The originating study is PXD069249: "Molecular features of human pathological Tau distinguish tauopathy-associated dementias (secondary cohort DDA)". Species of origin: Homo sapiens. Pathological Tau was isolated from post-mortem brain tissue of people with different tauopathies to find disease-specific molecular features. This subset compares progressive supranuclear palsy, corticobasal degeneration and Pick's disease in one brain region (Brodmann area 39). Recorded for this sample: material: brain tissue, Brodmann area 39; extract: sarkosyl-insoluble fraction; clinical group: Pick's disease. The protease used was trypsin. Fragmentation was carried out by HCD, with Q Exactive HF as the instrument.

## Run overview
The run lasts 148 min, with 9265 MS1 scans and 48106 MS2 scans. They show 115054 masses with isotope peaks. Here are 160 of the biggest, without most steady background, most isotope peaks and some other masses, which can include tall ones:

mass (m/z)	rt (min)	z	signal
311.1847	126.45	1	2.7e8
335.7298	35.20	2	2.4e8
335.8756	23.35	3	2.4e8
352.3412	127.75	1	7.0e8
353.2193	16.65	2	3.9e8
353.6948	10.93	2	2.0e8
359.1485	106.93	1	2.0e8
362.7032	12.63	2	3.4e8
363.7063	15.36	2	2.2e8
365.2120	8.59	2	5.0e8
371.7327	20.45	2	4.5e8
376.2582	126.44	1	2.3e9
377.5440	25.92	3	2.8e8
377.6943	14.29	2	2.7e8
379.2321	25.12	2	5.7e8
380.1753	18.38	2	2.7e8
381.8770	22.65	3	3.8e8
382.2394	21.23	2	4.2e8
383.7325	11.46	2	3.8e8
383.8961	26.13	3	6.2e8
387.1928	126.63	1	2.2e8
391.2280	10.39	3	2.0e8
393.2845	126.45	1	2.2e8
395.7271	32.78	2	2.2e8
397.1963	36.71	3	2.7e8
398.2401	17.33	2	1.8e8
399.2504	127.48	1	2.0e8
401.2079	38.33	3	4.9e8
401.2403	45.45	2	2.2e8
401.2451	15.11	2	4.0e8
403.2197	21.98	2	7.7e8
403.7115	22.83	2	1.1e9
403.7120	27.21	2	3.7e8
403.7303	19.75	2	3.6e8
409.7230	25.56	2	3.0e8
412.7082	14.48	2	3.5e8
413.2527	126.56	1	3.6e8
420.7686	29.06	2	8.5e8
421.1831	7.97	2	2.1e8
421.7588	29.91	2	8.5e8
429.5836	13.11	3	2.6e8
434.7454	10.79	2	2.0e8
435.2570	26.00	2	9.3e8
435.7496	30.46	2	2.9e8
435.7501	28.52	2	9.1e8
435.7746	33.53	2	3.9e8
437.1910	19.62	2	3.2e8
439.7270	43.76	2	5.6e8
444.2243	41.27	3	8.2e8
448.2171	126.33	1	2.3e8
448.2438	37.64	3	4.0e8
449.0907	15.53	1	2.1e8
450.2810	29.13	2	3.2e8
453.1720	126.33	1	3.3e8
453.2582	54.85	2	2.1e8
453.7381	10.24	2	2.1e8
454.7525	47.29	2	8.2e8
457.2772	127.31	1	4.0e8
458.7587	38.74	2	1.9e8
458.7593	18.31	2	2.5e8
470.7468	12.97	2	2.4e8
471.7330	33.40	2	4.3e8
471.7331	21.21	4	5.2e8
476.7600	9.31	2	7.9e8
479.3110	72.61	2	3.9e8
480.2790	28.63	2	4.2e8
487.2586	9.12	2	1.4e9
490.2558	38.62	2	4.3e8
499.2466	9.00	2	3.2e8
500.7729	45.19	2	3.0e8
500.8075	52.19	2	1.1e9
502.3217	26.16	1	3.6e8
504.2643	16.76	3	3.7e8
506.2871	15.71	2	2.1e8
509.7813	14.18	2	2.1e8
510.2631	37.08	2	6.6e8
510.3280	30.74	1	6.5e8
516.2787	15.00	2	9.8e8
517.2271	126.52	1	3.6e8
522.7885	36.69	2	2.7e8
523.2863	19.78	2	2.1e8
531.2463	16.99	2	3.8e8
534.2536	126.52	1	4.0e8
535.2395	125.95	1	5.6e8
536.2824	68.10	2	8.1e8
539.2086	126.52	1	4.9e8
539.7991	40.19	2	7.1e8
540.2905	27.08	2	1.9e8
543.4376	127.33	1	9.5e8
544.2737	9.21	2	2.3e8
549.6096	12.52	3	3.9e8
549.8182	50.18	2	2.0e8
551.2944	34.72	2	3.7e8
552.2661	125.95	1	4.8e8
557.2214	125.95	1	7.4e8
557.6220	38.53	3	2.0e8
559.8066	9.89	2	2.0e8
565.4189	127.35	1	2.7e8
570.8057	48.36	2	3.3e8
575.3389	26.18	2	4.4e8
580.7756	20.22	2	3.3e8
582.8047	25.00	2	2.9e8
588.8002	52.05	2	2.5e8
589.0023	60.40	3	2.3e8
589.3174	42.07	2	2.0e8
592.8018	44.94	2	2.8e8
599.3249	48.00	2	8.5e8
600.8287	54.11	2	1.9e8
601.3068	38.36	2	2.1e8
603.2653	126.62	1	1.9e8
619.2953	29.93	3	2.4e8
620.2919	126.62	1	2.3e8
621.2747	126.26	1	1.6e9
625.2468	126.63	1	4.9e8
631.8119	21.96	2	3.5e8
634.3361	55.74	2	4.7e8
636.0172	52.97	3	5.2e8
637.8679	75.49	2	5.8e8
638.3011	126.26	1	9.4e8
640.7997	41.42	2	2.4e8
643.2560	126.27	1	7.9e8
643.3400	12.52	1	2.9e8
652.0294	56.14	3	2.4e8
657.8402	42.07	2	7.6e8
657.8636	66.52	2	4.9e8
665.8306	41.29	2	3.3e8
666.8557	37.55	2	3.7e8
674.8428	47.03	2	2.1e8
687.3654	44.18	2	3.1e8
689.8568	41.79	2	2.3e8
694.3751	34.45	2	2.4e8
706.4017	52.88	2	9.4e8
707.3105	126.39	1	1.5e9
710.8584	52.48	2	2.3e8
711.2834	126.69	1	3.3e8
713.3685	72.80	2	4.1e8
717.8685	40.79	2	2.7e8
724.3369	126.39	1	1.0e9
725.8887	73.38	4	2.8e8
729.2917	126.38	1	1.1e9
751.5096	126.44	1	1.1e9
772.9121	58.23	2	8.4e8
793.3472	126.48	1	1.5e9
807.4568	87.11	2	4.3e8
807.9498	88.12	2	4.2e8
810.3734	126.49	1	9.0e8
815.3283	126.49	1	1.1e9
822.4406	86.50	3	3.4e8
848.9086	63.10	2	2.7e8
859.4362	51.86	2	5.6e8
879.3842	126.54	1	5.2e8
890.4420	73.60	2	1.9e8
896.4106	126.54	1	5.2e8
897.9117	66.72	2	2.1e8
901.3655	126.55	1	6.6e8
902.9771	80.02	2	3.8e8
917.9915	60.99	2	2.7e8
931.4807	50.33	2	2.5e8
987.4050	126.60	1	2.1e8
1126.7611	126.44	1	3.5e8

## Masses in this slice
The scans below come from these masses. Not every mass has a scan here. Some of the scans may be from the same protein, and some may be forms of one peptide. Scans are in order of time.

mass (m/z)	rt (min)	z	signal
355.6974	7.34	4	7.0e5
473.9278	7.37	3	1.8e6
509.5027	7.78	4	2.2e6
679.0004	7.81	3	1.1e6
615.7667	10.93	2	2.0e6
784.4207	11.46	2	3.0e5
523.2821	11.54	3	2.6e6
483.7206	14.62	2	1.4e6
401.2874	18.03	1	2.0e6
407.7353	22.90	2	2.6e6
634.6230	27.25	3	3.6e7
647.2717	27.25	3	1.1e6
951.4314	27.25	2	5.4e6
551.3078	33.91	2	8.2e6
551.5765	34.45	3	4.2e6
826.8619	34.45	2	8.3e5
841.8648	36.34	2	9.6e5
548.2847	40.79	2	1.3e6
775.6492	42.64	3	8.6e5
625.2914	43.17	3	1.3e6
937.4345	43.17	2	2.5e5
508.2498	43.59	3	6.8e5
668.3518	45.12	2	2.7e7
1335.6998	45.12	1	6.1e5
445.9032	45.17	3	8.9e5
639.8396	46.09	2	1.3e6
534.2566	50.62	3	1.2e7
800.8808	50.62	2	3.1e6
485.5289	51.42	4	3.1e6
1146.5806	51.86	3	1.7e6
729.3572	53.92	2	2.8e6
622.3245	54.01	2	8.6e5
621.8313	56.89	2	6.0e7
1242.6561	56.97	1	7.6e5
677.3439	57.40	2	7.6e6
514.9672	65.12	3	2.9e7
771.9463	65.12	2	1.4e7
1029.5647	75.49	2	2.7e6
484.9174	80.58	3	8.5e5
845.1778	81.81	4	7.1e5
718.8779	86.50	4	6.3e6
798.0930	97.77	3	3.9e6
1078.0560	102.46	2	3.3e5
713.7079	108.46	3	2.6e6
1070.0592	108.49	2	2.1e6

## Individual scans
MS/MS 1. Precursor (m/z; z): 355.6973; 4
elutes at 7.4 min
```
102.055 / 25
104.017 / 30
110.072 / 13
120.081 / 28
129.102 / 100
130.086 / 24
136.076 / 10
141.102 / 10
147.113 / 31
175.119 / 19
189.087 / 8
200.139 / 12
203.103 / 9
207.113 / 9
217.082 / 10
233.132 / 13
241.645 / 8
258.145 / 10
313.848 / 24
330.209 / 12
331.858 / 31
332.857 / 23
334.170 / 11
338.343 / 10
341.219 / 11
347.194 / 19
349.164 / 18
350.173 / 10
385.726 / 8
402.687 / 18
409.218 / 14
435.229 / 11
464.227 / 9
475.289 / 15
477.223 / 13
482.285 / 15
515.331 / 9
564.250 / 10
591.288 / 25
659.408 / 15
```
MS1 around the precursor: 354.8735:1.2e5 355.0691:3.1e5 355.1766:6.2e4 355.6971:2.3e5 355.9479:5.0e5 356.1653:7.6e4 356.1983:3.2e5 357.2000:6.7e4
Fragment annotation: 129.102: y1-H2O+ | 147.113: y1+ | 102.055: imm. E | 130.086: y1-NH3+ | 347.194: y3+ | 659.408: y6+ | 475.289: y4+ | 330.209: y6++ | 258.145: y2-H2O+ | 385.726: y7-H2O++
Ranked matches:
1. VKTESSEALKAEK, 0.90
From: Microtubule-associated protein 1A (MAP1A, P78559)

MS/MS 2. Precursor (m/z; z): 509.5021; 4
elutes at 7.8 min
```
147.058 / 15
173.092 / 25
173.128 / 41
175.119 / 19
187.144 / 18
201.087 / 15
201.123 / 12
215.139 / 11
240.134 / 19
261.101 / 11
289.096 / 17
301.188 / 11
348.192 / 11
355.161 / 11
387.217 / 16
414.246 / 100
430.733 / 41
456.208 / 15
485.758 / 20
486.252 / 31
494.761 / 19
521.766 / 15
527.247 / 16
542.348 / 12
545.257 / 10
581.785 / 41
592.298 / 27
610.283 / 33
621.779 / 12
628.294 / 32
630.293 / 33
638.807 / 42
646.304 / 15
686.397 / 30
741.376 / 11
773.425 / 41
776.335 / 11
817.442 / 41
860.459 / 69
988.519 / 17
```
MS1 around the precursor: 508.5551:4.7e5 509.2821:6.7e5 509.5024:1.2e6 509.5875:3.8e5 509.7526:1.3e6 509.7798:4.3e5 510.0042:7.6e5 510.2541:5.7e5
Fragment annotation: 414.246: y4+ | 860.459: y9+ | 638.807: y12++ | 773.425: y8+ | 581.785: y11++ | 430.733: y9++ | 630.293: y12-NH3++ | 628.294: b6-H2O+ | 486.252: y10-NH3++ | 686.397: y7+ | 173.092: TA internal | 485.758: y10-H2O++ | 240.134: b2-H2O+ | 494.761: y10++ | 175.119: y1+ | 187.144: TL-CO internal | 988.519: y10+ | 289.096: NC[Propionamide] internal | 527.247: b5-H2O+ | 387.217: y8++ | 646.304: b6+ | 456.208: b4-H2O+ | 215.139: TL internal | 741.376: b7-H2O+ | 261.101: NC[Propionamide]-CO internal | 355.161: b3-H2O+ | 545.257: b5+
Ranked matches:
1. EKDTATLNC[Propionamide]QSSGSKPAAR, 0.99
From: Cell adhesion molecule 3 (CADM3, Q8N126)

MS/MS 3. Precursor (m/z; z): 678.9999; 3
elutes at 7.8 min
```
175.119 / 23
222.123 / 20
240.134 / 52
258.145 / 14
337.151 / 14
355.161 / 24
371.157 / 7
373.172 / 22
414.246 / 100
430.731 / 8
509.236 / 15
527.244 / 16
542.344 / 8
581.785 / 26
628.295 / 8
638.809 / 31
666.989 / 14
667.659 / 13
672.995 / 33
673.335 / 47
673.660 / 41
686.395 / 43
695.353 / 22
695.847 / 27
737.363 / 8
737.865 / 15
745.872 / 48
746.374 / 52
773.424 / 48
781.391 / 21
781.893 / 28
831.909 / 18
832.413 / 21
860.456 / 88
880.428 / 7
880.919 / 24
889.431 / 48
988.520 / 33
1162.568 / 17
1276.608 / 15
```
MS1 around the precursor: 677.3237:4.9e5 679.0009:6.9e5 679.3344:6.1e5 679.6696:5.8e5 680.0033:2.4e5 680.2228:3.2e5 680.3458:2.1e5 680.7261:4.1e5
Same neutral mass as scan 2, in a different charge state and at about the same time. Recurring here: that scan's y4+, y7+, y8+, y9+, y9++, y10+, y11++ and y12++.
Fragment annotation: 414.246: y4+ | 860.456: y9+ | 240.134: b2-H2O+ | 746.374: y14++ isotope | 773.424: y8+ | 745.872: y14++ | 889.431: y17++ | 673.335: precursor-NH3+++ | 686.395: y7+ | 988.520: y10+ | 672.995: precursor-H2O+++ | 638.809: y12++ | 781.893: y15++ isotope | 581.785: y11++ | 880.919: y17-NH3++ | 355.161: b3-H2O+ | 175.119: y1+ | 373.172: b3+ | 695.353: y13++ | 781.391: y15++ | 832.413: y16++ isotope | 831.909: y16++ | 1162.568: y11+ | 527.244: b5-H2O+ | 1276.608: y12+ | 258.145: b2+ | 542.344: y5+ | 430.731: y9++ | 737.363: y14-NH3++ | 628.295: b6-H2O+ | 880.428: y17-H2O++
Ranked matches:
1. EKDTATLNC[Propionamide]QSSGSKPAAR, 0.99
From: Cell adhesion molecule 3 (CADM3, Q8N126)

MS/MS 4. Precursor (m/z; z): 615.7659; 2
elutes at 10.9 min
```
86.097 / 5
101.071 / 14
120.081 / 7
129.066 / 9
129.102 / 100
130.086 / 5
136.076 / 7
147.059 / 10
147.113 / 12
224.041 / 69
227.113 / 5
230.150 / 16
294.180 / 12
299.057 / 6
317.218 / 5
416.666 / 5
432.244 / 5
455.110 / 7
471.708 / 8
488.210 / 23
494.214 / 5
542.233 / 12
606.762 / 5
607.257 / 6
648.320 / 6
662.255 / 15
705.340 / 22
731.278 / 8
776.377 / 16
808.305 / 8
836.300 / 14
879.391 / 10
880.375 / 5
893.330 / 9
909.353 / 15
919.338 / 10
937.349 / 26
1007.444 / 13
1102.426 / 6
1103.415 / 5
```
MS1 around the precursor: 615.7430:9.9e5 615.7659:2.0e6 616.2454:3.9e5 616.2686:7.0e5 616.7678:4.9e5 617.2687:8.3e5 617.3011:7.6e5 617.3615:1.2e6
Fragment annotation: 937.349: b7+ | 488.210: b4+ | 909.353: a7+ | 662.255: b5+ | 836.300: b6+ | 294.180: y2+ | 919.338: b7-H2O+ | 808.305: a6+ | 120.081: imm. F | 607.257: precursor-NH3++ | 606.762: precursor-H2O++ | 227.113: b2-NH3+
Ranked matches:
1. SREDC[Propionamide]C[Propionamide]TKF, 0.99
From: Neuronal membrane glycoprotein M6-b (GPM6B, Q13491)

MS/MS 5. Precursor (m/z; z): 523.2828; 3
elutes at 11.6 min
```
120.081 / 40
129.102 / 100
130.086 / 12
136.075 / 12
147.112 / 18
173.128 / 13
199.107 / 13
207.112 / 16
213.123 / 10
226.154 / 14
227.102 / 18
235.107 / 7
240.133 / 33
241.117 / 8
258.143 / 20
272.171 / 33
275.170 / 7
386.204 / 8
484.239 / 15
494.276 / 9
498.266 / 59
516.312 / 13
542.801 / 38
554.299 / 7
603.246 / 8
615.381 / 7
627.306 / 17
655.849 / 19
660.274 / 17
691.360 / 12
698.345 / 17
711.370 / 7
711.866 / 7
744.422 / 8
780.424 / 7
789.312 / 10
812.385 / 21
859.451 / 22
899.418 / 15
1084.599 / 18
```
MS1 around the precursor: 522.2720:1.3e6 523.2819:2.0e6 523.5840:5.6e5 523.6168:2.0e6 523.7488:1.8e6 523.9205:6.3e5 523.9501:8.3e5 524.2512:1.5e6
Fragment annotation: 129.102: y1-H2O+ | 542.801: y9++ | 240.133: b2-H2O+ | 859.451: y7+ | 258.143: b2+ | 655.849: y11++ | 147.112: y1+ | 1084.599: y9+ | 484.239: b4+ | 516.312: y4+ | 130.086: y1-NH3+ | 494.276: y8++ | 744.422: y6+ | 241.117: b2-NH3+ | 386.204: y3-NH3+ | 711.866: b12++ isotope | 711.370: b12++ | 615.381: y5+ | 275.170: y2+
Ranked matches:
1. KEPEPKDEVLQQK, 0.99
From: Microtubule-associated protein 1A (MAP1A, P78559)

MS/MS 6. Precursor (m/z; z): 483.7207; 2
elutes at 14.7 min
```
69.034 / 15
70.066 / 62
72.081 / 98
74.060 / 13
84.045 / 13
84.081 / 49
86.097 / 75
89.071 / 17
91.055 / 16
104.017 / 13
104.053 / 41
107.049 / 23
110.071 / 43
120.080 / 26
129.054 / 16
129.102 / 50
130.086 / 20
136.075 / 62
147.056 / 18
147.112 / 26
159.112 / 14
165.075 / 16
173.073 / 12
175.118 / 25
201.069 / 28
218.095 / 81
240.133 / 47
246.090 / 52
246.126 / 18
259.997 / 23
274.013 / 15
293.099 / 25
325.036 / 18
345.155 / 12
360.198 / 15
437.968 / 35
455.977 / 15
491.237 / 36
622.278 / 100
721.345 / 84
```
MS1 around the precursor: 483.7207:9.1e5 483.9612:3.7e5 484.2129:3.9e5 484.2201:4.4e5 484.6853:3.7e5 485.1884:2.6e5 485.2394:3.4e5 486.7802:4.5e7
Fragment annotation: 622.278: y5+ | 72.081: imm. V | 721.345: y6+ | 218.095: a2+ | 246.090: b2+ | 104.053: imm. M | 491.237: y4+ | 175.118: y1+ | 246.126: y4++ | 360.198: y3+ | 84.045: imm. Q-NH3 | 345.155: b3+
Ranked matches:
1. AC[Propionamide]VMMQGR, 0.99
From: Purine nucleoside phosphorylase (PNP, P00491)

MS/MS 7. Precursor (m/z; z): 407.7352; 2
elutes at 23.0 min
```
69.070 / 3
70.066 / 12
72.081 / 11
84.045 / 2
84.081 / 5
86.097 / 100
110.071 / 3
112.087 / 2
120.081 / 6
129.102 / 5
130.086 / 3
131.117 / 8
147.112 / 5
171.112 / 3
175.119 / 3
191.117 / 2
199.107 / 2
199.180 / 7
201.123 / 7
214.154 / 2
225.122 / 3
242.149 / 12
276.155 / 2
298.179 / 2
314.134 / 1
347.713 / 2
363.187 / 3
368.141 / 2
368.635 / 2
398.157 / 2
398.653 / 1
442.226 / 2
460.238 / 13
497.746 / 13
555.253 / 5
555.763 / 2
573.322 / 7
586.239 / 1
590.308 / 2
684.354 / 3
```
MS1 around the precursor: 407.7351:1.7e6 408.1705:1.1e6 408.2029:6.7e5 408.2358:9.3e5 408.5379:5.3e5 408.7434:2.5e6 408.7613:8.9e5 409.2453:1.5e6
Fragment annotation: 86.097: imm. L/I | 460.238: y4+ | 70.066: imm. P | 242.149: b2+ | 573.322: y5+ | 147.112: y1+ | 129.102: y1-H2O+ | 84.081: imm. K-NH3 | 225.122: b2-NH3+ | 130.086: y1-NH3+ | 684.354: y6-NH3+ | 363.187: y3+ | 442.226: y4-H2O+ | 84.045: imm. E-H2O | 276.155: y2+ | 214.154: a2+ | 314.134: PSE internal
Ranked matches:
1. IQLPSEK, 0.99
From: Gamma-aminobutyric acid receptor-associated protein-like 2 (GABARAPL2, P60520)

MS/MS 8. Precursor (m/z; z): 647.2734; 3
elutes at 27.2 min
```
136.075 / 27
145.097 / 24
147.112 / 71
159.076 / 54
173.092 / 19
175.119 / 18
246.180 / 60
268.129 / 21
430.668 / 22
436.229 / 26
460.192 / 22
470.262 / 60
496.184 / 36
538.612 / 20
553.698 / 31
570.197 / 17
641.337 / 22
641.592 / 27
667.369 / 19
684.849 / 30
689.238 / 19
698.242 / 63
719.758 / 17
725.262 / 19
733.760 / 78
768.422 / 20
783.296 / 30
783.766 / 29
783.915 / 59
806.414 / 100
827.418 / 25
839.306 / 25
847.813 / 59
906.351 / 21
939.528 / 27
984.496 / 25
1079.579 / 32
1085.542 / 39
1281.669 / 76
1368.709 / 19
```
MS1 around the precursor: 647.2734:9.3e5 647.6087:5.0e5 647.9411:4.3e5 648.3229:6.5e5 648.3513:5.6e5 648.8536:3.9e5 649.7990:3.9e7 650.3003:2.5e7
Fragment annotation: 733.760: b13++ | 147.112: y1+ | 698.242: b12++ | 246.180: y2+ | 847.813: b15++ | 496.184: b8++ | 553.698: b9++ | 783.296: b14++ | 641.592: precursor-NH3+++ | 436.229: QHGI internal | 839.306: b15-NH3++ | 689.238: b12-H2O++
Ranked matches:
1. C[Propionamide]EVQHGIDDSSDAVEVK + a calcium ion in place of two protons (+37.947 Da) (site open), 0.40
From: Brevican core protein (BCAN, Q96GW7), if the peptide is right

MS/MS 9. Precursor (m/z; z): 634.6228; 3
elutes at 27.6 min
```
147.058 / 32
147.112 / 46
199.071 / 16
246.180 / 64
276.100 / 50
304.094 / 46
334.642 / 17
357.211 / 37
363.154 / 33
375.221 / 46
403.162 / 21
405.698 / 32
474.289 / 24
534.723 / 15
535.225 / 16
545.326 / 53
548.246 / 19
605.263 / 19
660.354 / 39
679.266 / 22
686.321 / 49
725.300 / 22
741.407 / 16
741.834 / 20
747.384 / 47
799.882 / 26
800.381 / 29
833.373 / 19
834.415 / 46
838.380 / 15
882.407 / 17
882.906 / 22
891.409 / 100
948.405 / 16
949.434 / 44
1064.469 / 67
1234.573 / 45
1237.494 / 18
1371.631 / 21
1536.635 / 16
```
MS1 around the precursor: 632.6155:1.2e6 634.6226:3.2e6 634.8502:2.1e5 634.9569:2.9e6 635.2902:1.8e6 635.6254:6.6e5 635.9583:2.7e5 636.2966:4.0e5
Fragment annotation: 1064.469: y10+ | 246.180: y2+ | 545.326: y5+ | 276.100: a2+ | 686.321: y13++ | 747.384: y7+ | 304.094: b2+ | 147.112: y1+ | 375.221: y3+ | 834.415: y8+ | 1234.573: y12+ | 949.434: y9+ | 660.354: y6+ | 357.211: y3-H2O+ | 363.154: b6++ | 147.058: a1+ | 800.381: y15++ isotope | 799.882: y15++ | 474.289: y4+ | 725.300: b6+ | 679.266: b12++ | 403.162: b3+ | 1371.631: y13+ | 741.834: y14-NH3++ | 334.642: b5++ | 535.225: b9++ isotope | 534.723: b9++ | 838.380: b7+
Ranked matches:
1. C[Propionamide]EVQHGIDDSSDAVEVK, 0.99
From: Brevican core protein (BCAN, Q96GW7)

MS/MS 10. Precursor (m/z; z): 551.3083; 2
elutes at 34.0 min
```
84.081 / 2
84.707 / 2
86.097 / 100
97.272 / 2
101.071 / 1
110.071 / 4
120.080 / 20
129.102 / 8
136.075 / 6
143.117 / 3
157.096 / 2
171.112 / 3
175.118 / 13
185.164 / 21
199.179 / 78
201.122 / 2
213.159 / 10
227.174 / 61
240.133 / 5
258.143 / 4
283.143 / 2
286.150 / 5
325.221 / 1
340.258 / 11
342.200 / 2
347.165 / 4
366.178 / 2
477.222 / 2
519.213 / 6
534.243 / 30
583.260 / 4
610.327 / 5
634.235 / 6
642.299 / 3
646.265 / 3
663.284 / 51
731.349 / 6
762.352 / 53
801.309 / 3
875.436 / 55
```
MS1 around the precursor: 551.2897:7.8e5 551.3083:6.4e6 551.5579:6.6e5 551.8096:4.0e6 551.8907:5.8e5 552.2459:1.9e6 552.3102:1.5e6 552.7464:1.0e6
Fragment annotation: 86.097: imm. L/I | 199.179: a2+ | 227.174: b2+ | 875.436: y7+ | 762.352: y6+ | 663.284: y5+ | 534.243: y4+ | 185.164: IV-CO internal | 175.118: y1+ | 340.258: b3+ | 213.159: IV internal | 286.150: y2-NH3+ | 342.200: IVE internal | 477.222: y3+ | 101.071: imm. Q
Ranked matches:
1. LIIVEGC[Propionamide]QR, 0.99
From: Sodium/potassium-transporting ATPase subunit alpha-3 (ATP1A3, P13637) (or a close relative)

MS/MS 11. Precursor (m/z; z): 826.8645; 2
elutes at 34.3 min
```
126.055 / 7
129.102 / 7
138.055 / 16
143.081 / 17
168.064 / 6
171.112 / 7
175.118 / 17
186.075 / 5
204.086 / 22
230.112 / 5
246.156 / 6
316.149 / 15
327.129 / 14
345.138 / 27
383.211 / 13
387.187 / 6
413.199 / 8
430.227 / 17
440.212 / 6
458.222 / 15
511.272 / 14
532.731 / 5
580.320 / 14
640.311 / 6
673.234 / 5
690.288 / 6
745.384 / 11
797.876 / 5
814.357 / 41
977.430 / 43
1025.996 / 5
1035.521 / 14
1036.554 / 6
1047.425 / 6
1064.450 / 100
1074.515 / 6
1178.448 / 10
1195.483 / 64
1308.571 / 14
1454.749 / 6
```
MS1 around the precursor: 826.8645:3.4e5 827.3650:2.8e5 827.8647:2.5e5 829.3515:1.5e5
Fragment annotation: 1064.450: y8+ | 1195.483: y9+ | 977.430: y7+ | 814.357: y6+ | 345.138: b4+ | 143.081: b2+ | 175.118: y1+ | 430.227: a5+ | 458.222: b5+ | 316.149: SDL internal | 511.272: y4+ | 1308.571: y10+ | 327.129: b4-H2O+ | 383.211: y3+ | 1178.448: y9-NH3+ | 387.187: ASDL internal | 246.156: y2+ | 640.311: y5+ | 440.212: b5-H2O+ | 1047.425: y8-NH3+ | 230.112: b3+ | 532.731: y8++
Ranked matches:
1. AASDLMSYC[Propionamide]EQHAR, 0.99
From: Guanine nucleotide-binding protein G(I)/G(S)/G(O) subunit gamma-7 (GNG7, O60262)

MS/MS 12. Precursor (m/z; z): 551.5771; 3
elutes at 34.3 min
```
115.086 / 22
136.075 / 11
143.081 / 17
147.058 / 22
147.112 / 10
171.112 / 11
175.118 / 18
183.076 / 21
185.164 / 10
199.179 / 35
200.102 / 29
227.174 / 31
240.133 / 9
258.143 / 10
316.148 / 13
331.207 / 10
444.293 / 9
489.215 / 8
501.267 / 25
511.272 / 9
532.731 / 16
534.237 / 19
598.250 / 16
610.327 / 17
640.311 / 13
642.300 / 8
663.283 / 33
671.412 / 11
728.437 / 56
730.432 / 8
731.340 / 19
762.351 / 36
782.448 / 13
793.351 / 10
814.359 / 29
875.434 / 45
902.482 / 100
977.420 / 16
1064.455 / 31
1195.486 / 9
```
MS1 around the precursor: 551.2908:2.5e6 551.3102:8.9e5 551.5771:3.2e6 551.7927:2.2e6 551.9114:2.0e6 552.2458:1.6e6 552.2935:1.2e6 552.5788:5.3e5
Same neutral mass as scan 11, in a different charge state and at about the same time. Shared peaks include scan 11's y1+, y4+, y5+, y6+, y7+, y8+, y8++ and y9+.
Fragment annotation: 1064.455: y8+ | 814.359: y6+ | 115.086: a2+ | 175.118: y1+ | 143.081: b2+ | 598.250: y9++ | 532.731: y8++ | 977.420: y7+ | 316.148: SDL internal | 640.311: y5+ | 136.075: imm. Y | 1195.486: y9+ | 511.272: y4+ | 489.215: y7++
Ranked matches:
1. AASDLMSYC[Propionamide]EQHAR, 0.99
From: Guanine nucleotide-binding protein G(I)/G(S)/G(O) subunit gamma-7 (GNG7, O60262)
Further peaks fit a co-eluting peptide: AQC[Propionamide]GGGLLGVR, charge 2, m/z 551.29; its peaks: 200.102: b2+ | 331.207: y3+ | 444.293: y4+ | 671.412: y7+ | 728.437: y8+ | 902.482: y9+

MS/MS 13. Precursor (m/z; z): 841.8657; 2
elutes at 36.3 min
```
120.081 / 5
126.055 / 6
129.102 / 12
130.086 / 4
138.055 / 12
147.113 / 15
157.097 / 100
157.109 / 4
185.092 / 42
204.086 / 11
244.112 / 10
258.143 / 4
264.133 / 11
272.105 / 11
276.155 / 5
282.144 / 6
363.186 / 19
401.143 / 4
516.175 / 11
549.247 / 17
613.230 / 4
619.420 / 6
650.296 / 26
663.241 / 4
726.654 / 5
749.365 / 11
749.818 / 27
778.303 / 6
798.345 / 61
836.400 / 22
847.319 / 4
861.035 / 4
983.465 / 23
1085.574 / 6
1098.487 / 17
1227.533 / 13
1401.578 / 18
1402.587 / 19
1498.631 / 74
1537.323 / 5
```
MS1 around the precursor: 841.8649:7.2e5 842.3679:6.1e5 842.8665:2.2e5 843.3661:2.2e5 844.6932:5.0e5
Fragment annotation: 157.097: a2+ | 1498.631: y13+ | 798.345: y14++ | 185.092: b2+ | 749.818: y13++ | 650.296: y6+ | 983.465: y9+ | 836.400: y8+ | 363.186: y3+ | 1402.587: y12+ isotope | 1401.578: y12+ | 1098.487: y10+ | 549.247: y5+ | 147.113: y1+ | 1227.533: y11+ | 129.102: y1-H2O+ | 272.105: PC[Propionamide] internal | 516.175: PC[Propionamide]ED internal | 749.365: y7+ | 264.133: b3-H2O+ | 244.112: PC[Propionamide]-CO internal | 282.144: b3+ | 276.155: y2+ | 120.081: imm. F | 847.319: b7+ | 613.230: PPC[Propionamide]ED internal | 130.086: y1-NH3+ | 258.143: y2-H2O+ | 663.241: PC[Propionamide]EDF internal
Ranked matches:
1. SPPC[Propionamide]EDFSVTGESEK, 0.99
From: Microtubule-associated protein 1A (MAP1A, P78559)

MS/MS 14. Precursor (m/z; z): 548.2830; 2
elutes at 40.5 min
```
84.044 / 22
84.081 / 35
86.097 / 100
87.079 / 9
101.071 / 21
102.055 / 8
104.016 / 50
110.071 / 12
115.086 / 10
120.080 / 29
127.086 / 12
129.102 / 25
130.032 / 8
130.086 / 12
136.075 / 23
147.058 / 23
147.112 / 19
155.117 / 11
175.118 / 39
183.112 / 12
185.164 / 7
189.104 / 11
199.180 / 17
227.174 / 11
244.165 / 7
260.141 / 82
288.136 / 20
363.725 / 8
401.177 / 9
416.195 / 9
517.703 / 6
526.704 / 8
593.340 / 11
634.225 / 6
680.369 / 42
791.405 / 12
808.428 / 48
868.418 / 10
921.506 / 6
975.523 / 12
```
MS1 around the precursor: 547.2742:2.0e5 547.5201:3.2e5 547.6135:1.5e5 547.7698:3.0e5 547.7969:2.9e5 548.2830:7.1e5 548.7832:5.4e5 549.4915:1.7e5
Fragment annotation: 86.097: imm. L/I | 260.141: a2+ | 808.428: y7+ | 680.369: y6+ | 175.118: y1+ | 120.080: imm. F | 147.058: a1+ | 84.044: imm. Q-NH3 | 101.071: imm. Q | 288.136: b2+ | 791.405: y7-NH3+ | 593.340: y5+ | 416.195: b3+ | 921.506: y8+
Ranked matches:
1. C[Propionamide]LQSGTLFR, 0.99
From: Calpain-1 catalytic subunit (CAPN1, P07384)

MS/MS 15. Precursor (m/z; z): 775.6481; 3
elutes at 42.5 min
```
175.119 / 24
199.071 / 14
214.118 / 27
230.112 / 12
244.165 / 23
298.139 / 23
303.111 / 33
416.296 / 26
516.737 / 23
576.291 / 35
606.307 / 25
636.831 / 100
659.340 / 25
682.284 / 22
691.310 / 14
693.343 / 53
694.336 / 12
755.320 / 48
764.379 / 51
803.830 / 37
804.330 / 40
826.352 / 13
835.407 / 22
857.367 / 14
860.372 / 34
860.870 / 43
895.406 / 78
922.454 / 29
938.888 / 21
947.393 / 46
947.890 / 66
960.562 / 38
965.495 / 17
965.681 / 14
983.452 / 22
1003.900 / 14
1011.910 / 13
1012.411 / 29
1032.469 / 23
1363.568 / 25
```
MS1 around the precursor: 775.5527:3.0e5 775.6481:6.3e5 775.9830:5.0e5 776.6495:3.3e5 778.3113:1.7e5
Fragment annotation: 895.406: y7+ | 947.890: y15++ isotope | 947.393: y15++ | 860.870: y14++ isotope | 804.330: y13++ isotope | 803.830: y13++ | 576.291: y4+ | 860.372: y14++ | 303.111: b3+ | 1012.411: y16++ isotope | 1363.568: y11+ | 175.119: y1+ | 516.737: y8++ | 1032.469: y8+ | 682.284: y11++ | 938.888: y15-NH3++ | 1011.910: y16++
Ranked matches:
1. AGC[Propionamide]EC[Propionamide]LNESDEHGFDNC[Propionamide]LR, 0.99
From: Thioredoxin-like protein 1 (TXNL1, O43396)

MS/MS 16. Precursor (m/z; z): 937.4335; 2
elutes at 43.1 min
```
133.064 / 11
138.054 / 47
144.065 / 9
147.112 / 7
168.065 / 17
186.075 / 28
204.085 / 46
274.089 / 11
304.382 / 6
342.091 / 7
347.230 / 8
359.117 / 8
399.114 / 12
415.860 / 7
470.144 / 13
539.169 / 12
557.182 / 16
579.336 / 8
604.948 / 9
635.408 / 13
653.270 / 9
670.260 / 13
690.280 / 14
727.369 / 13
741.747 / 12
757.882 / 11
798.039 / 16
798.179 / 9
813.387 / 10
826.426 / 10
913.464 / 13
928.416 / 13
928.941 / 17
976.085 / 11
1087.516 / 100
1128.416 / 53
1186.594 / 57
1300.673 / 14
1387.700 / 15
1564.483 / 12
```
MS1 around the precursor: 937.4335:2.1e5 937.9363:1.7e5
Fragment annotation: 1087.516: y9+ | 1186.594: y10+ | 557.182: b6-H2O+ | 670.260: b7-H2O+ | 727.369: y6+ | 470.144: b5-H2O+ | 913.464: y8+ | 928.416: precursor-H2O++ | 399.114: b4-H2O+ | 757.882: y14++ | 826.426: y7+ | 359.117: DDGA internal | 347.230: y3+ | 342.091: b3-H2O+ | 147.112: y1+
Ranked matches:
1. EDDGASIVC[Propionamide]SVNHESLK, 0.99
From: Cell adhesion molecule 3 (CADM3, Q8N126)

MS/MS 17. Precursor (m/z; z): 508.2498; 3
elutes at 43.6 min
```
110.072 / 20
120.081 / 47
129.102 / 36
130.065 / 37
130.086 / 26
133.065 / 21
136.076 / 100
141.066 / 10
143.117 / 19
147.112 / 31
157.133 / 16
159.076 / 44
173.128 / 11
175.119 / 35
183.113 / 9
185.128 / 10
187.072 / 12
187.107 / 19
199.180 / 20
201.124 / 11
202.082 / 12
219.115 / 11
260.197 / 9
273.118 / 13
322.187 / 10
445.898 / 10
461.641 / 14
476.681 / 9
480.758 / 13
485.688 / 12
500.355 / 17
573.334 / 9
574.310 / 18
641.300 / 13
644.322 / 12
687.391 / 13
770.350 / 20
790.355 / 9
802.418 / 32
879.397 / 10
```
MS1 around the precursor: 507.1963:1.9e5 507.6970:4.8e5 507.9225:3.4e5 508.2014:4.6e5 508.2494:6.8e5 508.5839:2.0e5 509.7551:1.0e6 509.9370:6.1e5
Fragment annotation: 136.076: imm. Y | 159.076: a2+ | 175.119: y1+ | 802.418: y6+ | 110.072: imm. H | 574.310: y4+ | 687.391: y5+ | 273.118: SGGA internal | 187.072: b2+ | 202.082: SGG internal
Ranked matches:
1. DAYSGGAVN[Deamidated]LYHVR, 0.70
From: Proteasome subunit beta type-5 (PSMB5, P28074), if the peptide is right

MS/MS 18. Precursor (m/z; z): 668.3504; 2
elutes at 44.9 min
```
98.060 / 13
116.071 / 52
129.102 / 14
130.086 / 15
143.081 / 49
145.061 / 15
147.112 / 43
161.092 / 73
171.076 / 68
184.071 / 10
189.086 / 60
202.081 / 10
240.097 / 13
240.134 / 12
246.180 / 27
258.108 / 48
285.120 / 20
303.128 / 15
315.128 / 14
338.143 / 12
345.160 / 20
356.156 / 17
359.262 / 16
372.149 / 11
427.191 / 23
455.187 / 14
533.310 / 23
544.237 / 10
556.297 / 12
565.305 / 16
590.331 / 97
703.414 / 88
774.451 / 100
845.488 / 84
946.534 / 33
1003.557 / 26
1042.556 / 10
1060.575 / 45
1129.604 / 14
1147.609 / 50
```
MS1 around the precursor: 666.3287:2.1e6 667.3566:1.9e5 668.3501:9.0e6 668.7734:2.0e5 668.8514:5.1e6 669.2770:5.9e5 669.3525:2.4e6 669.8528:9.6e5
Fragment annotation: 774.451: y7+ | 590.331: y5+ | 703.414: y6+ | 845.488: y8+ | 161.092: a2+ | 171.076: b2-H2O+ | 189.086: b2+ | 1147.609: y12+ | 143.081: AA internal | 258.108: b3-H2O+ | 1060.575: y11+ | 147.112: y1+ | 946.534: y9+ | 246.180: y2+ | 1003.557: y10+ | 533.310: y4+ | 345.160: LGC[Propionamide] internal | 565.305: y12-H2O++ | 359.262: y3+ | 130.086: y1-NH3+ | 145.061: SG internal | 303.128: TSGG internal | 1129.604: y12-H2O+ | 129.102: y1-H2O+ | 315.128: b4-H2O+ | 372.149: b5-H2O+ | 202.081: SGG internal | 544.237: b7-H2O+ | 184.071: SGG-H2O internal
Ranked matches:
1. STSGGTAALGC[Propionamide]LVK, 0.99
From: Immunoglobulin gamma-1 heavy chain (P0DOX5) (or a close relative)

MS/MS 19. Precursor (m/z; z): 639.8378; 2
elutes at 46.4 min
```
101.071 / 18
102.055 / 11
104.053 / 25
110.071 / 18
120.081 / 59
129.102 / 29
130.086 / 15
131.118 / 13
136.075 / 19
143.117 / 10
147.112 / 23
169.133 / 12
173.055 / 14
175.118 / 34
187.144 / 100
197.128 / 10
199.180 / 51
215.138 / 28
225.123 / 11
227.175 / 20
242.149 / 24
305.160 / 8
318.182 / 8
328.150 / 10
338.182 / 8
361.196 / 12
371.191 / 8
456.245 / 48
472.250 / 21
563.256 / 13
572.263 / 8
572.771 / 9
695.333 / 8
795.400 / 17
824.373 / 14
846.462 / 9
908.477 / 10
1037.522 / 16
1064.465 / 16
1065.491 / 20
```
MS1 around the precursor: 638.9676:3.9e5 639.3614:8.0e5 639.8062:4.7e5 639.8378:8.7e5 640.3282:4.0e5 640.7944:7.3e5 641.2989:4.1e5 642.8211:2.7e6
Fragment annotation: 175.118: y1+ | 242.149: b2+ | 136.075: imm. Y | 101.071: imm. Q | 795.400: y7+ | 1037.522: y9+ | 102.055: imm. E | 225.123: b2-NH3+ | 908.477: y8+ | 371.191: b3+ | 338.182: y2+
Ranked matches:
1. LQELGGTLEYR, 0.99
From: Thiamine-triphosphatase (THTPA, Q9BU02)

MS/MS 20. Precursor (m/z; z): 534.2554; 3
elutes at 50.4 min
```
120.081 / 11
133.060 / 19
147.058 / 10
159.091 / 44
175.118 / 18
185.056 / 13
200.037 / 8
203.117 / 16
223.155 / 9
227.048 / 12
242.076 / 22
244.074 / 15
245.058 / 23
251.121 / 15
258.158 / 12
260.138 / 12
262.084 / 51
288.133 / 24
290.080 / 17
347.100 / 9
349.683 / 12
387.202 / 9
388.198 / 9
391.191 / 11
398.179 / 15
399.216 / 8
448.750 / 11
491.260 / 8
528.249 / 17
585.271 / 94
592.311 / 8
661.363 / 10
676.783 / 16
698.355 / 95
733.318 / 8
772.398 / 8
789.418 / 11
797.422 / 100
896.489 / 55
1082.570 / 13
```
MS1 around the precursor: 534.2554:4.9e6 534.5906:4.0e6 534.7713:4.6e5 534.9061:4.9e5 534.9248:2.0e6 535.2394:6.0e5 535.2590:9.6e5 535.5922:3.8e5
Fragment annotation: 797.422: y7+ | 698.355: y6+ | 585.271: y5+ | 896.489: y8+ | 262.084: a2+ | 159.091: imm. W | 288.133: TW internal | 175.118: y1+ | 528.249: y4+ | 290.080: b2+ | 1082.570: y9+ | 349.683: y6++ | 260.138: TW-CO internal | 391.191: y3+ | 448.750: y8++ | 387.202: TWV internal | 347.100: b3+ | 399.216: y7++ | 592.311: y10++
Ranked matches:
1. DC[Propionamide]GATWVVLGHSER, 0.99
From: Triosephosphate isomerase (TPI1, P60174)

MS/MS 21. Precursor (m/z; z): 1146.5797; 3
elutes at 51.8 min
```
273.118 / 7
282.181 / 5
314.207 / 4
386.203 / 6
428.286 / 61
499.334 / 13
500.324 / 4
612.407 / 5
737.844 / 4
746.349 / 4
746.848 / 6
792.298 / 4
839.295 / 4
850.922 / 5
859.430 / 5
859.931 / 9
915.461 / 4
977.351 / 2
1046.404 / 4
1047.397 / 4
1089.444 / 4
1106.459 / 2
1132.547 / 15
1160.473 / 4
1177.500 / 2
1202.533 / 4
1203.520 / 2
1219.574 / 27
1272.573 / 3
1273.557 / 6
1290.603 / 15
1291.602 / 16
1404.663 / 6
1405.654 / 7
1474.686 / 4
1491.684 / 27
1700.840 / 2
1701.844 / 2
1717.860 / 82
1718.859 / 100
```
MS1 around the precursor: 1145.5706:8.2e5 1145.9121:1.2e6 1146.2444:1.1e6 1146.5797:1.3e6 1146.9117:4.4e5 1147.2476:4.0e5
Fragment annotation: no assignments
Ranked matches: unknown

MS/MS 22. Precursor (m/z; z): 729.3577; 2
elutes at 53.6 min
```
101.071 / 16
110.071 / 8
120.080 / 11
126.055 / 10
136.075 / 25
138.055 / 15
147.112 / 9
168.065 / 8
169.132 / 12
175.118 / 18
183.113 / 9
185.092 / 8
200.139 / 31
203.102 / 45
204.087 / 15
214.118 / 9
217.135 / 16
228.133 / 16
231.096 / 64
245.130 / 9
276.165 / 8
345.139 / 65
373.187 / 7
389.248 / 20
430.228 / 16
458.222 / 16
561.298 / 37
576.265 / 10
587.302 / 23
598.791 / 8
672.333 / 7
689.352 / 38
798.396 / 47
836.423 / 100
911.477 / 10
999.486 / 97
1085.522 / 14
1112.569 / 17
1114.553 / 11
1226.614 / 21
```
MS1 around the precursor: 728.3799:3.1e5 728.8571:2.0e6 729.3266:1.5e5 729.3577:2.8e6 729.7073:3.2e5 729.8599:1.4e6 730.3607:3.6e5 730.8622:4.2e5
Fragment annotation: 798.396: y7+ | 587.302: y5+ | 101.071: imm. Q | 217.135: a2+ | 1085.522: y9+ | 911.477: y8+ | 147.112: y1+ | 245.130: b2+ | 373.187: b3+
Ranked matches:
1. LMQC[Propionamide]LPNPEDVK, 0.99
From: C4b-binding protein alpha chain (C4BPA, P04003)

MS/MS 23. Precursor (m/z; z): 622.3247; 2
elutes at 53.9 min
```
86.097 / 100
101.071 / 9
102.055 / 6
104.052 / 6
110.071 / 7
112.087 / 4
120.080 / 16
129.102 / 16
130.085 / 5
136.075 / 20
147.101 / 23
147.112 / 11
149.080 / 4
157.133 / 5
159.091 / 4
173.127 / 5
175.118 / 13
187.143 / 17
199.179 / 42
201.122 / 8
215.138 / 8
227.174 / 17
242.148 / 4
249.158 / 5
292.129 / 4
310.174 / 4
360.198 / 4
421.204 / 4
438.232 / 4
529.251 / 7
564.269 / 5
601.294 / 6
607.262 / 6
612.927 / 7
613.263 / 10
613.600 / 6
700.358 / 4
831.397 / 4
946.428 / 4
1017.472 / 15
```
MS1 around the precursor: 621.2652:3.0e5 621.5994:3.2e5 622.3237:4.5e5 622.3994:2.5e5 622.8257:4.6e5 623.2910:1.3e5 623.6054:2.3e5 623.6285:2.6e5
Fragment annotation: 86.097: imm. L/I | 199.179: a2+ | 136.075: imm. Y | 227.174: b2+ | 129.102: y1-H2O+ | 1017.472: y8+ | 147.112: y1+ | 101.071: imm. Q | 601.294: y4+ | 104.052: imm. M | 130.085: y1-NH3+ | 700.358: y5+ | 946.428: y7+ | 421.204: y3-NH3+ | 831.397: y6+ | 438.232: y3+ | 310.174: y2+ | 292.129: YQ internal
Ranked matches:
1. LLAN[Deamidated]MVYQYK, 0.99
From: Proteasome subunit beta type-5 (PSMB5, P28074)

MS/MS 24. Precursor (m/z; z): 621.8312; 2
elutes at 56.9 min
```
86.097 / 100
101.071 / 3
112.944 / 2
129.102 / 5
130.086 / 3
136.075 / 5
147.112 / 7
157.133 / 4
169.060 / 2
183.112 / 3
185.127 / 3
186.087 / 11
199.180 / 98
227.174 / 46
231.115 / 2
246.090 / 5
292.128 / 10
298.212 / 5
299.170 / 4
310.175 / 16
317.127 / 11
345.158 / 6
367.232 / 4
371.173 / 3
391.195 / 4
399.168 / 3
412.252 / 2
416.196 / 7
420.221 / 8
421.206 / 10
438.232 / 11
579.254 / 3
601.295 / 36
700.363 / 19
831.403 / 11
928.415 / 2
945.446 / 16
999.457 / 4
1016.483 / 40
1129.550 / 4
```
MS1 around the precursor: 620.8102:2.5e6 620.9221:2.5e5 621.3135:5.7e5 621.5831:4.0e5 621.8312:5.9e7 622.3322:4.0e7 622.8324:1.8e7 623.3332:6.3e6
Compared with scan 23, the neutral mass is about 0.99 Da lighter. Recurring here: scan 23's b2+, y1+, y2+, y3+, y4+, y5+ and y6+. Shifted by that mass: scan 23's y7+ to 945.446, y8+ to 1016.483.
Fragment annotation: 86.097: imm. L/I | 199.180: a2+ | 227.174: b2+ | 1016.483: y8+ | 601.295: y4+ | 700.363: y5+ | 945.446: y7+ | 310.175: y2+ | 186.087: AN internal | 317.127: ANM internal | 438.232: y3+ | 831.403: y6+ | 292.128: YQ internal | 421.206: y3-NH3+ | 420.221: y3-H2O+ | 416.196: ANMV internal | 147.112: y1+ | 345.158: NMV internal | 246.090: NM internal | 136.075: imm. Y | 129.102: y1-H2O+ | 298.212: b3+ | 391.195: VYQ internal | 999.457: y8-NH3+ | 157.133: LA-CO internal | 299.170: LAN internal | 185.127: LA internal | 101.071: imm. Q | 130.086: y1-NH3+ | 412.252: b4+ | 231.115: MV internal | 928.415: y7-NH3+
Ranked matches:
1. LLANMVYQYK, 0.99
From: Proteasome subunit beta type-5 (PSMB5, P28074)

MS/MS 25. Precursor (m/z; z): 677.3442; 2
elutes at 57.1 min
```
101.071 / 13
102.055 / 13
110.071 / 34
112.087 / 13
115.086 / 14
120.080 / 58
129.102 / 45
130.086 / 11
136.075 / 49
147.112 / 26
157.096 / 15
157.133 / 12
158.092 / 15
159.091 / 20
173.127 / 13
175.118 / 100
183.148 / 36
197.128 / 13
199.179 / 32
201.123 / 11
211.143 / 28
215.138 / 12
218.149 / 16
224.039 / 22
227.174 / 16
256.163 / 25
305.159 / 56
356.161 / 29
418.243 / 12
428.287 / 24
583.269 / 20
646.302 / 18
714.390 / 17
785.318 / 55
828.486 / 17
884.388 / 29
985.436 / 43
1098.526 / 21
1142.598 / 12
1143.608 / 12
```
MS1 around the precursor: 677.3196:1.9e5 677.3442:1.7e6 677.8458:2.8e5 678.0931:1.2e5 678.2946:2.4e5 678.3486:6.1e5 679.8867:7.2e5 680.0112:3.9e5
Fragment annotation: 175.118: y1+ | 120.080: imm. F | 305.159: y2-NH3+ | 785.318: y6+ | 129.102: a2+ | 985.436: y8+ | 884.388: y7+ | 256.163: b3+ | 1098.526: y9+ | 583.269: y4+ | 158.092: y1-NH3+ | 157.096: b2+ | 197.128: LT-H2O internal | 173.127: TV-CO internal | 112.087: imm. R-NH3 | 215.138: LT internal | 201.123: TV internal
Ranked matches:
1. VGVLTVSDSC[Propionamide]FR, 0.99
From: Gephyrin (GPHN, Q9NQX3)

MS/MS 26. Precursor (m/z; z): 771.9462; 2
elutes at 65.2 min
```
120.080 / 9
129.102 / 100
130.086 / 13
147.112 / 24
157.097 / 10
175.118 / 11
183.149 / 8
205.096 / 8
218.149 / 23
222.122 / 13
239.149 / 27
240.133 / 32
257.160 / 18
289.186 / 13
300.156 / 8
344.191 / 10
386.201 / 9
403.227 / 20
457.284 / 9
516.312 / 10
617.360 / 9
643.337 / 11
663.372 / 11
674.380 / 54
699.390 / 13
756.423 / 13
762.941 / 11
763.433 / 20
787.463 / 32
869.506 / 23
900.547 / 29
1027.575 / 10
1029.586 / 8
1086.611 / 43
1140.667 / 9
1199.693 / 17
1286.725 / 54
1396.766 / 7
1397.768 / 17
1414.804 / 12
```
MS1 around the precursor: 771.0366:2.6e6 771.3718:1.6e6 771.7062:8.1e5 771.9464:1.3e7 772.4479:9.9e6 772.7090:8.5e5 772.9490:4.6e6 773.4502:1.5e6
Fragment annotation: 129.102: y1-H2O+ | 674.380: y7+ | 1286.725: y13+ | 1086.611: y11+ | 787.463: y8+ | 240.133: b2-NH3+ | 900.547: y9+ | 239.149: b2-H2O+ | 147.112: y1+ | 218.149: y2+ | 869.506: b8+ | 763.433: precursor-NH3++ | 403.227: y4+ | 257.160: b2+ | 1397.768: y14-NH3+ | 1199.693: y12+ | 289.186: y3+ | 756.423: b7+ | 130.086: y1-NH3+ | 762.941: precursor-H2O++ | 643.337: b6+ | 663.372: b13++ | 516.312: y5+ | 344.191: b3+ | 1027.575: b10+ | 617.360: y6+ | 386.201: y4-NH3+ | 1140.667: b11+ | 300.156: LGE internal | 1029.586: y10+ | 1396.766: b14+
Ranked matches:
1. KQSLGELIGTLNAAK, 0.99
From: Triosephosphate isomerase (TPI1, P60174)

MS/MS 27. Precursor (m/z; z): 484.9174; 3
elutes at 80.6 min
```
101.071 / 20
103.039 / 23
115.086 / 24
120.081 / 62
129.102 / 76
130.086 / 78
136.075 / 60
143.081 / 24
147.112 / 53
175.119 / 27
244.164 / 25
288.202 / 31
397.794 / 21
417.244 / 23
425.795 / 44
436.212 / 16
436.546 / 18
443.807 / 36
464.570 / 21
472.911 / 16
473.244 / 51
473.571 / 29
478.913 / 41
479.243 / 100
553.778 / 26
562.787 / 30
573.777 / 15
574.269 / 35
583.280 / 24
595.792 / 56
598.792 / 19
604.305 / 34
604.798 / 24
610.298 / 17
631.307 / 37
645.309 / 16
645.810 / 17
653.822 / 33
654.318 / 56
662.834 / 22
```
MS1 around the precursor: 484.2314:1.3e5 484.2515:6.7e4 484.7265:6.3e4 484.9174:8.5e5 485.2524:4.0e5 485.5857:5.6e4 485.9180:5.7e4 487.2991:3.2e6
Fragment annotation: no assignments
Ranked matches: no reliable match

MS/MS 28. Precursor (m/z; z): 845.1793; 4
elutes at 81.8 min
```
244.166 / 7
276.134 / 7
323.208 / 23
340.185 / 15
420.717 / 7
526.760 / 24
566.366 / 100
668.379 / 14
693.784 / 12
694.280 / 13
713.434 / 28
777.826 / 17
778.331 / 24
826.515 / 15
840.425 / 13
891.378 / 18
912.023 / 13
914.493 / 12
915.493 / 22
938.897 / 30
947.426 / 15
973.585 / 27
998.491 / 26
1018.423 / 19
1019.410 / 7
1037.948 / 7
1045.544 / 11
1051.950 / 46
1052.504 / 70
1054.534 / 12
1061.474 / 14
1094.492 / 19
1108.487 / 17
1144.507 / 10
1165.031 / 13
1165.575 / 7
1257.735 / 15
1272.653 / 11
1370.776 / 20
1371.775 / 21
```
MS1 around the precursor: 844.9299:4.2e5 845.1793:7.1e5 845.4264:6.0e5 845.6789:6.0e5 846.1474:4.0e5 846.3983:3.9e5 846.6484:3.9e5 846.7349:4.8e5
Fragment annotation: 566.366: y5+ | 938.897: b16-NH3++ | 713.434: y6+ | 973.585: y8+ | 778.331: b13++ isotope | 323.208: PPK internal | 1371.775: y13+ isotope | 1370.776: y13+ | 777.826: b13++ | 340.185: PEL internal | 947.426: b16++ | 826.515: y7+ | 912.023: y17++ | 694.280: b11++ isotope | 840.425: precursor-H2O++++ | 693.784: b11++ | 1144.507: b21-NH3++ | 244.166: y2+
Ranked matches:
1. SC[Propionamide]DKTHTC[Propionamide]PPC[Propionamide]PAPELLGGPSVFLFPPKPK as its M+1 isotope, 0.90
From: Immunoglobulin gamma-1 heavy chain (P0DOX5) (or a close relative)

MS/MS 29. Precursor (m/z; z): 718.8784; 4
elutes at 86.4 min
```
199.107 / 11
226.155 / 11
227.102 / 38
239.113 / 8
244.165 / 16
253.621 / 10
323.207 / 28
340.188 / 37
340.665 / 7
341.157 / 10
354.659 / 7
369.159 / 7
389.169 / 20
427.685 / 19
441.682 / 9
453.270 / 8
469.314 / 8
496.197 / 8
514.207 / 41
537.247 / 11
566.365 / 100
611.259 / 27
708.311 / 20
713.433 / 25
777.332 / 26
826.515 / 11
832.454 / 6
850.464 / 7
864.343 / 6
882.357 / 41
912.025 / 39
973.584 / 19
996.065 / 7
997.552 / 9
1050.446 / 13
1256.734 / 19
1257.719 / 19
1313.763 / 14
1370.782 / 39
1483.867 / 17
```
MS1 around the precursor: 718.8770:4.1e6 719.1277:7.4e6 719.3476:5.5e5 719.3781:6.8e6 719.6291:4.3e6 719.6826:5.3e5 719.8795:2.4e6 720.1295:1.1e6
Fragment annotation: 566.365: y5+ | 514.207: b4+ | 882.357: b7+ | 1370.782: y13+ | 912.025: y17++ | 227.102: PE internal | 340.188: PEL internal | 323.207: PPK internal | 611.259: b5+ | 713.433: y6+ | 708.311: b6+ | 1256.734: y11+ | 973.584: y8+ | 1483.867: y14+ | 244.165: y2+ | 1313.763: y12+ | 1050.446: b9+ | 226.155: y2-H2O+ | 826.515: y7+ | 199.107: PE-CO internal | 537.247: PPC[Propionamide]PA internal | 441.682: b7++ | 496.197: b4-H2O+ | 453.270: PELL internal | 239.113: b2+ | 469.314: y4+ | 354.659: b6++ | 996.065: y19++ | 369.159: C[Propionamide]PP internal | 864.343: b7-H2O+
Ranked matches:
1. THTC[Propionamide]PPC[Propionamide]PAPELLGGPSVFLFPPKPK, 0.98
From: Immunoglobulin gamma-1 heavy chain (P0DOX5) (or a close relative)

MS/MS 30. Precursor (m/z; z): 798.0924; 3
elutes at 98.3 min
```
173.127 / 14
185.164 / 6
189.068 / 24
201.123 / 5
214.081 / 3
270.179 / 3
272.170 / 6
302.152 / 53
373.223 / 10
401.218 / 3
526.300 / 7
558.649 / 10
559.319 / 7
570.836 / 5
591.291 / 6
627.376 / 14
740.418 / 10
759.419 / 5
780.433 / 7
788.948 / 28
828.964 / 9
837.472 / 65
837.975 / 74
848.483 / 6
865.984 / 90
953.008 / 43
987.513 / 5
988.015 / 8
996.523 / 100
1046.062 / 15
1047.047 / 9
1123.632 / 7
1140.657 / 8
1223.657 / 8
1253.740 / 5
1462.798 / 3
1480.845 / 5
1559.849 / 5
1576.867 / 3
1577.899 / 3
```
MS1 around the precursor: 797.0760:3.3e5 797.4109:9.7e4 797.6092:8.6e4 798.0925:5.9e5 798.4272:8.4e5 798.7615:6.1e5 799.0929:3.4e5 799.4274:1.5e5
Fragment annotation: 996.523: y18++ | 865.984: y16++ | 837.975: y15++ isotope | 837.472: y15++ | 302.152: b3+ | 953.008: y17++ | 788.948: y14++ | 189.068: b2+ | 1046.062: y19++ | 627.376: y11++ | 740.418: y13++ | 373.223: a4+ | 828.964: y15-NH3++ | 1140.657: y10+ | 988.015: y18-NH3++ | 780.433: y14-NH3++ | 1123.632: y10-NH3+ | 272.170: y2+ | 987.513: y18-H2O++ | 570.836: y10++ | 1253.740: y11+ | 1559.849: y14-NH3+ | 270.179: GLV internal | 1462.798: y13-NH3+ | 401.218: b4+ | 1576.867: y14+
Ranked matches:
1. MGLVSC[Propionamide]GPPPELPLAQVFGRPR, 0.99
From: Brevican core protein (BCAN, Q96GW7)

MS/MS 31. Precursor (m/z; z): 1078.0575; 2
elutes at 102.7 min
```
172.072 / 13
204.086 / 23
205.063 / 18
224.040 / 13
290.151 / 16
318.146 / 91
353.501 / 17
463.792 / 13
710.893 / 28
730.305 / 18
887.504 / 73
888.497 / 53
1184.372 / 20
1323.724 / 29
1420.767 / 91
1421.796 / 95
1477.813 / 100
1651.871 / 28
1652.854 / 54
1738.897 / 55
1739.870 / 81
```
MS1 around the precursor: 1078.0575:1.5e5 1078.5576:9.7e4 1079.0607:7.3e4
Fragment annotation: 1477.813: y14+ | 1420.767: y13+ | 318.146: b3+ | 887.504: y8+ | 1738.897: y16+ | 1323.724: y12+ | 1651.871: y15+ | 710.893: y13++ | 205.063: b2+ | 290.151: a3+
Ranked matches:
1. M[Oxidation]GLVSC[Propionamide]GPPPELPLAQVFGR, 0.90
From: Brevican core protein (BCAN, Q96GW7)

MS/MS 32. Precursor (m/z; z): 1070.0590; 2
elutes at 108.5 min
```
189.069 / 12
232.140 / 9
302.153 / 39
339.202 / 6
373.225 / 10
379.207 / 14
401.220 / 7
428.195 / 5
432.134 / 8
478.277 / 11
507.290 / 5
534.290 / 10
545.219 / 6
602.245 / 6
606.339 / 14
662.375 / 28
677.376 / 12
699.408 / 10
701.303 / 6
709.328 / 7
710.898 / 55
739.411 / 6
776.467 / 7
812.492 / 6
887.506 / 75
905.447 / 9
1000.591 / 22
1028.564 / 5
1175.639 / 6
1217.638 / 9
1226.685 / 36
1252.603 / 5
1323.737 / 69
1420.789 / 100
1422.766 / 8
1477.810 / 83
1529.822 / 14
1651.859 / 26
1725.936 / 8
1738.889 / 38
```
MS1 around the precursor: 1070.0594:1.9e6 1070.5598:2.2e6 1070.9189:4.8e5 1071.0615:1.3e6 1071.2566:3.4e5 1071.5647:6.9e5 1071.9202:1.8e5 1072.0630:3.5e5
Relative to scan 31, this peptide measures about 16.00 Da lighter. Shared peaks include scan 31's y8+, y12+, y13+, y13++, y14+, y15+ and y16+. Moved by the same mass: scan 31's b2+ to 189.069, b3+ to 302.153.
Fragment annotation: 1420.789: y13+ | 1477.810: y14+ | 887.506: y8+ | 1323.737: y12+ | 710.898: y13++ | 302.153: b3+ | 1738.889: y16+ | 1226.685: y11+ | 662.375: y12++ | 1651.859: y15+ | 1000.591: y9+ | 379.207: y3+ | 606.339: y5+ | 677.376: y6+ | 189.069: b2+ | 478.277: y4+ | 373.225: a4+ | 534.290: PPPEL internal | 232.140: y2+ | 401.220: b4+ | 701.303: b7-H2O+ | 739.411: y14++ | 1252.603: b12+
Ranked matches:
1. MGLVSC[Propionamide]GPPPELPLAQVFGR, 0.99
From: Brevican core protein (BCAN, Q96GW7)

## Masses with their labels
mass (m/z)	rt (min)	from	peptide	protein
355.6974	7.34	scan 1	VKTESSEALKAEK	MAP1A
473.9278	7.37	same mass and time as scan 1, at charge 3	VKTESSEALKAEK	MAP1A
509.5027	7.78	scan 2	EKDTATLNC[Propionamide]QSSGSKPAAR	CADM3
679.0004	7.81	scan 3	EKDTATLNC[Propionamide]QSSGSKPAAR	CADM3
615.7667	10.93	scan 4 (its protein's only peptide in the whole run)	SREDC[Propionamide]C[Propionamide]TKF	GPM6B (rests on one peptide)
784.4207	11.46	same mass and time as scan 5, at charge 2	KEPEPKDEVLQQK	MAP1A
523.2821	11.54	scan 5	KEPEPKDEVLQQK	MAP1A
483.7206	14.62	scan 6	AC[Propionamide]VMMQGR	PNP
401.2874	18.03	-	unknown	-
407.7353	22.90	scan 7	IQLPSEK	GABARAPL2
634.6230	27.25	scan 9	C[Propionamide]EVQHGIDDSSDAVEVK	BCAN
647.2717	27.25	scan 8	C[Propionamide]EVQHGIDDSSDAVEVK with a calcium ion in place of two protons (+37.947 Da) (unlocalised) (only a guess)	BCAN, if the peptide is right
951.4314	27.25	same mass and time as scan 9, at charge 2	C[Propionamide]EVQHGIDDSSDAVEVK	BCAN
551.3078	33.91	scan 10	LIIVEGC[Propionamide]QR	ATP1A3 (or a close relative)
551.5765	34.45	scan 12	AASDLMSYC[Propionamide]EQHAR	GNG7
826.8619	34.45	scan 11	AASDLMSYC[Propionamide]EQHAR	GNG7
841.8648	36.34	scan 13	SPPC[Propionamide]EDFSVTGESEK	MAP1A
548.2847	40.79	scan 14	C[Propionamide]LQSGTLFR	CAPN1
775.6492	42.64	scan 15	AGC[Propionamide]EC[Propionamide]LNESDEHGFDNC[Propionamide]LR	TXNL1
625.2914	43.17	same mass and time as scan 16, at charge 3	EDDGASIVC[Propionamide]SVNHESLK	CADM3
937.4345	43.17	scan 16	EDDGASIVC[Propionamide]SVNHESLK	CADM3
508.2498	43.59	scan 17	DAYSGGAVN[Deamidated]LYHVR (uncertain)	PSMB5, if the peptide is right
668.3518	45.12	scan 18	STSGGTAALGC[Propionamide]LVK	Immunoglobulin gamma-1 heavy chain (P0DOX5) (or a close relative)
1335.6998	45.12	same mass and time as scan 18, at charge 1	STSGGTAALGC[Propionamide]LVK	Immunoglobulin gamma-1 heavy chain (P0DOX5) (or a close relative)
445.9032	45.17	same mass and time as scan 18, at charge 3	STSGGTAALGC[Propionamide]LVK	Immunoglobulin gamma-1 heavy chain (P0DOX5) (or a close relative)
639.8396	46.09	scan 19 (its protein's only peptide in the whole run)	LQELGGTLEYR	THTPA (rests on one peptide)
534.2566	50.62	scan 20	DC[Propionamide]GATWVVLGHSER	TPI1
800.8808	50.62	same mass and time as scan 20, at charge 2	DC[Propionamide]GATWVVLGHSER	TPI1
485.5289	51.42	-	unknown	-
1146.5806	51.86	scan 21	unknown	-
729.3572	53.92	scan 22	LMQC[Propionamide]LPNPEDVK	C4BPA
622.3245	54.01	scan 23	LLAN[Deamidated]MVYQYK	PSMB5
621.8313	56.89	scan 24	LLANMVYQYK	PSMB5
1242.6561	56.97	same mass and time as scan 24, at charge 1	LLANMVYQYK	PSMB5
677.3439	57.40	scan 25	VGVLTVSDSC[Propionamide]FR	GPHN
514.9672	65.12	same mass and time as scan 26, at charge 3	KQSLGELIGTLNAAK	TPI1
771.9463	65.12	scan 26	KQSLGELIGTLNAAK	TPI1
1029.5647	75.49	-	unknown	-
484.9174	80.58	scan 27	unknown	-
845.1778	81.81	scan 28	SC[Propionamide]DKTHTC[Propionamide]PPC[Propionamide]PAPELLGGPSVFLFPPKPK as its M+1 isotope	Immunoglobulin gamma-1 heavy chain (P0DOX5) (or a close relative)
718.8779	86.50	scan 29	THTC[Propionamide]PPC[Propionamide]PAPELLGGPSVFLFPPKPK	Immunoglobulin gamma-1 heavy chain (P0DOX5) (or a close relative)
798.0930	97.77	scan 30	MGLVSC[Propionamide]GPPPELPLAQVFGRPR	BCAN
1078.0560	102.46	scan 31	M[Oxidation]GLVSC[Propionamide]GPPPELPLAQVFGR	BCAN
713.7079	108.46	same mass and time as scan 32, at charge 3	MGLVSC[Propionamide]GPPPELPLAQVFGR	BCAN
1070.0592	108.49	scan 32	MGLVSC[Propionamide]GPPPELPLAQVFGR	BCAN

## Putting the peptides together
- Scans 1, 5 and 13: 3 peptides of Microtubule-associated protein 1A (MAP1A, P78559). These scans cover residues 380-392, 909-923 and 1358-1370 of its 2803 residues.
- Scans 2, 3 and 16: 2 peptides of Cell adhesion molecule 3 (CADM3, Q8N126). These scans cover residues 144-162 and 201-217 of its 398 residues.
- Scans 9, 30, 31 and 32: 3 peptides of Brevican core protein (BCAN, Q96GW7). These scans cover residues 137-153 and 810-831 of its 911 residues. Scan 8 may belong here too.
- Scans 18, 28 and 29: 3 peptides of Immunoglobulin gamma-1 heavy chain (P0DOX5). These scans cover residues 136-149 and 221-250 of its 449 residues. Each could also come from a close relative.
- Scans 20 and 26: 2 peptides of Triosephosphate isomerase (TPI1, P60174). These scans cover residues 19-33 and 86-99 of its 249 residues.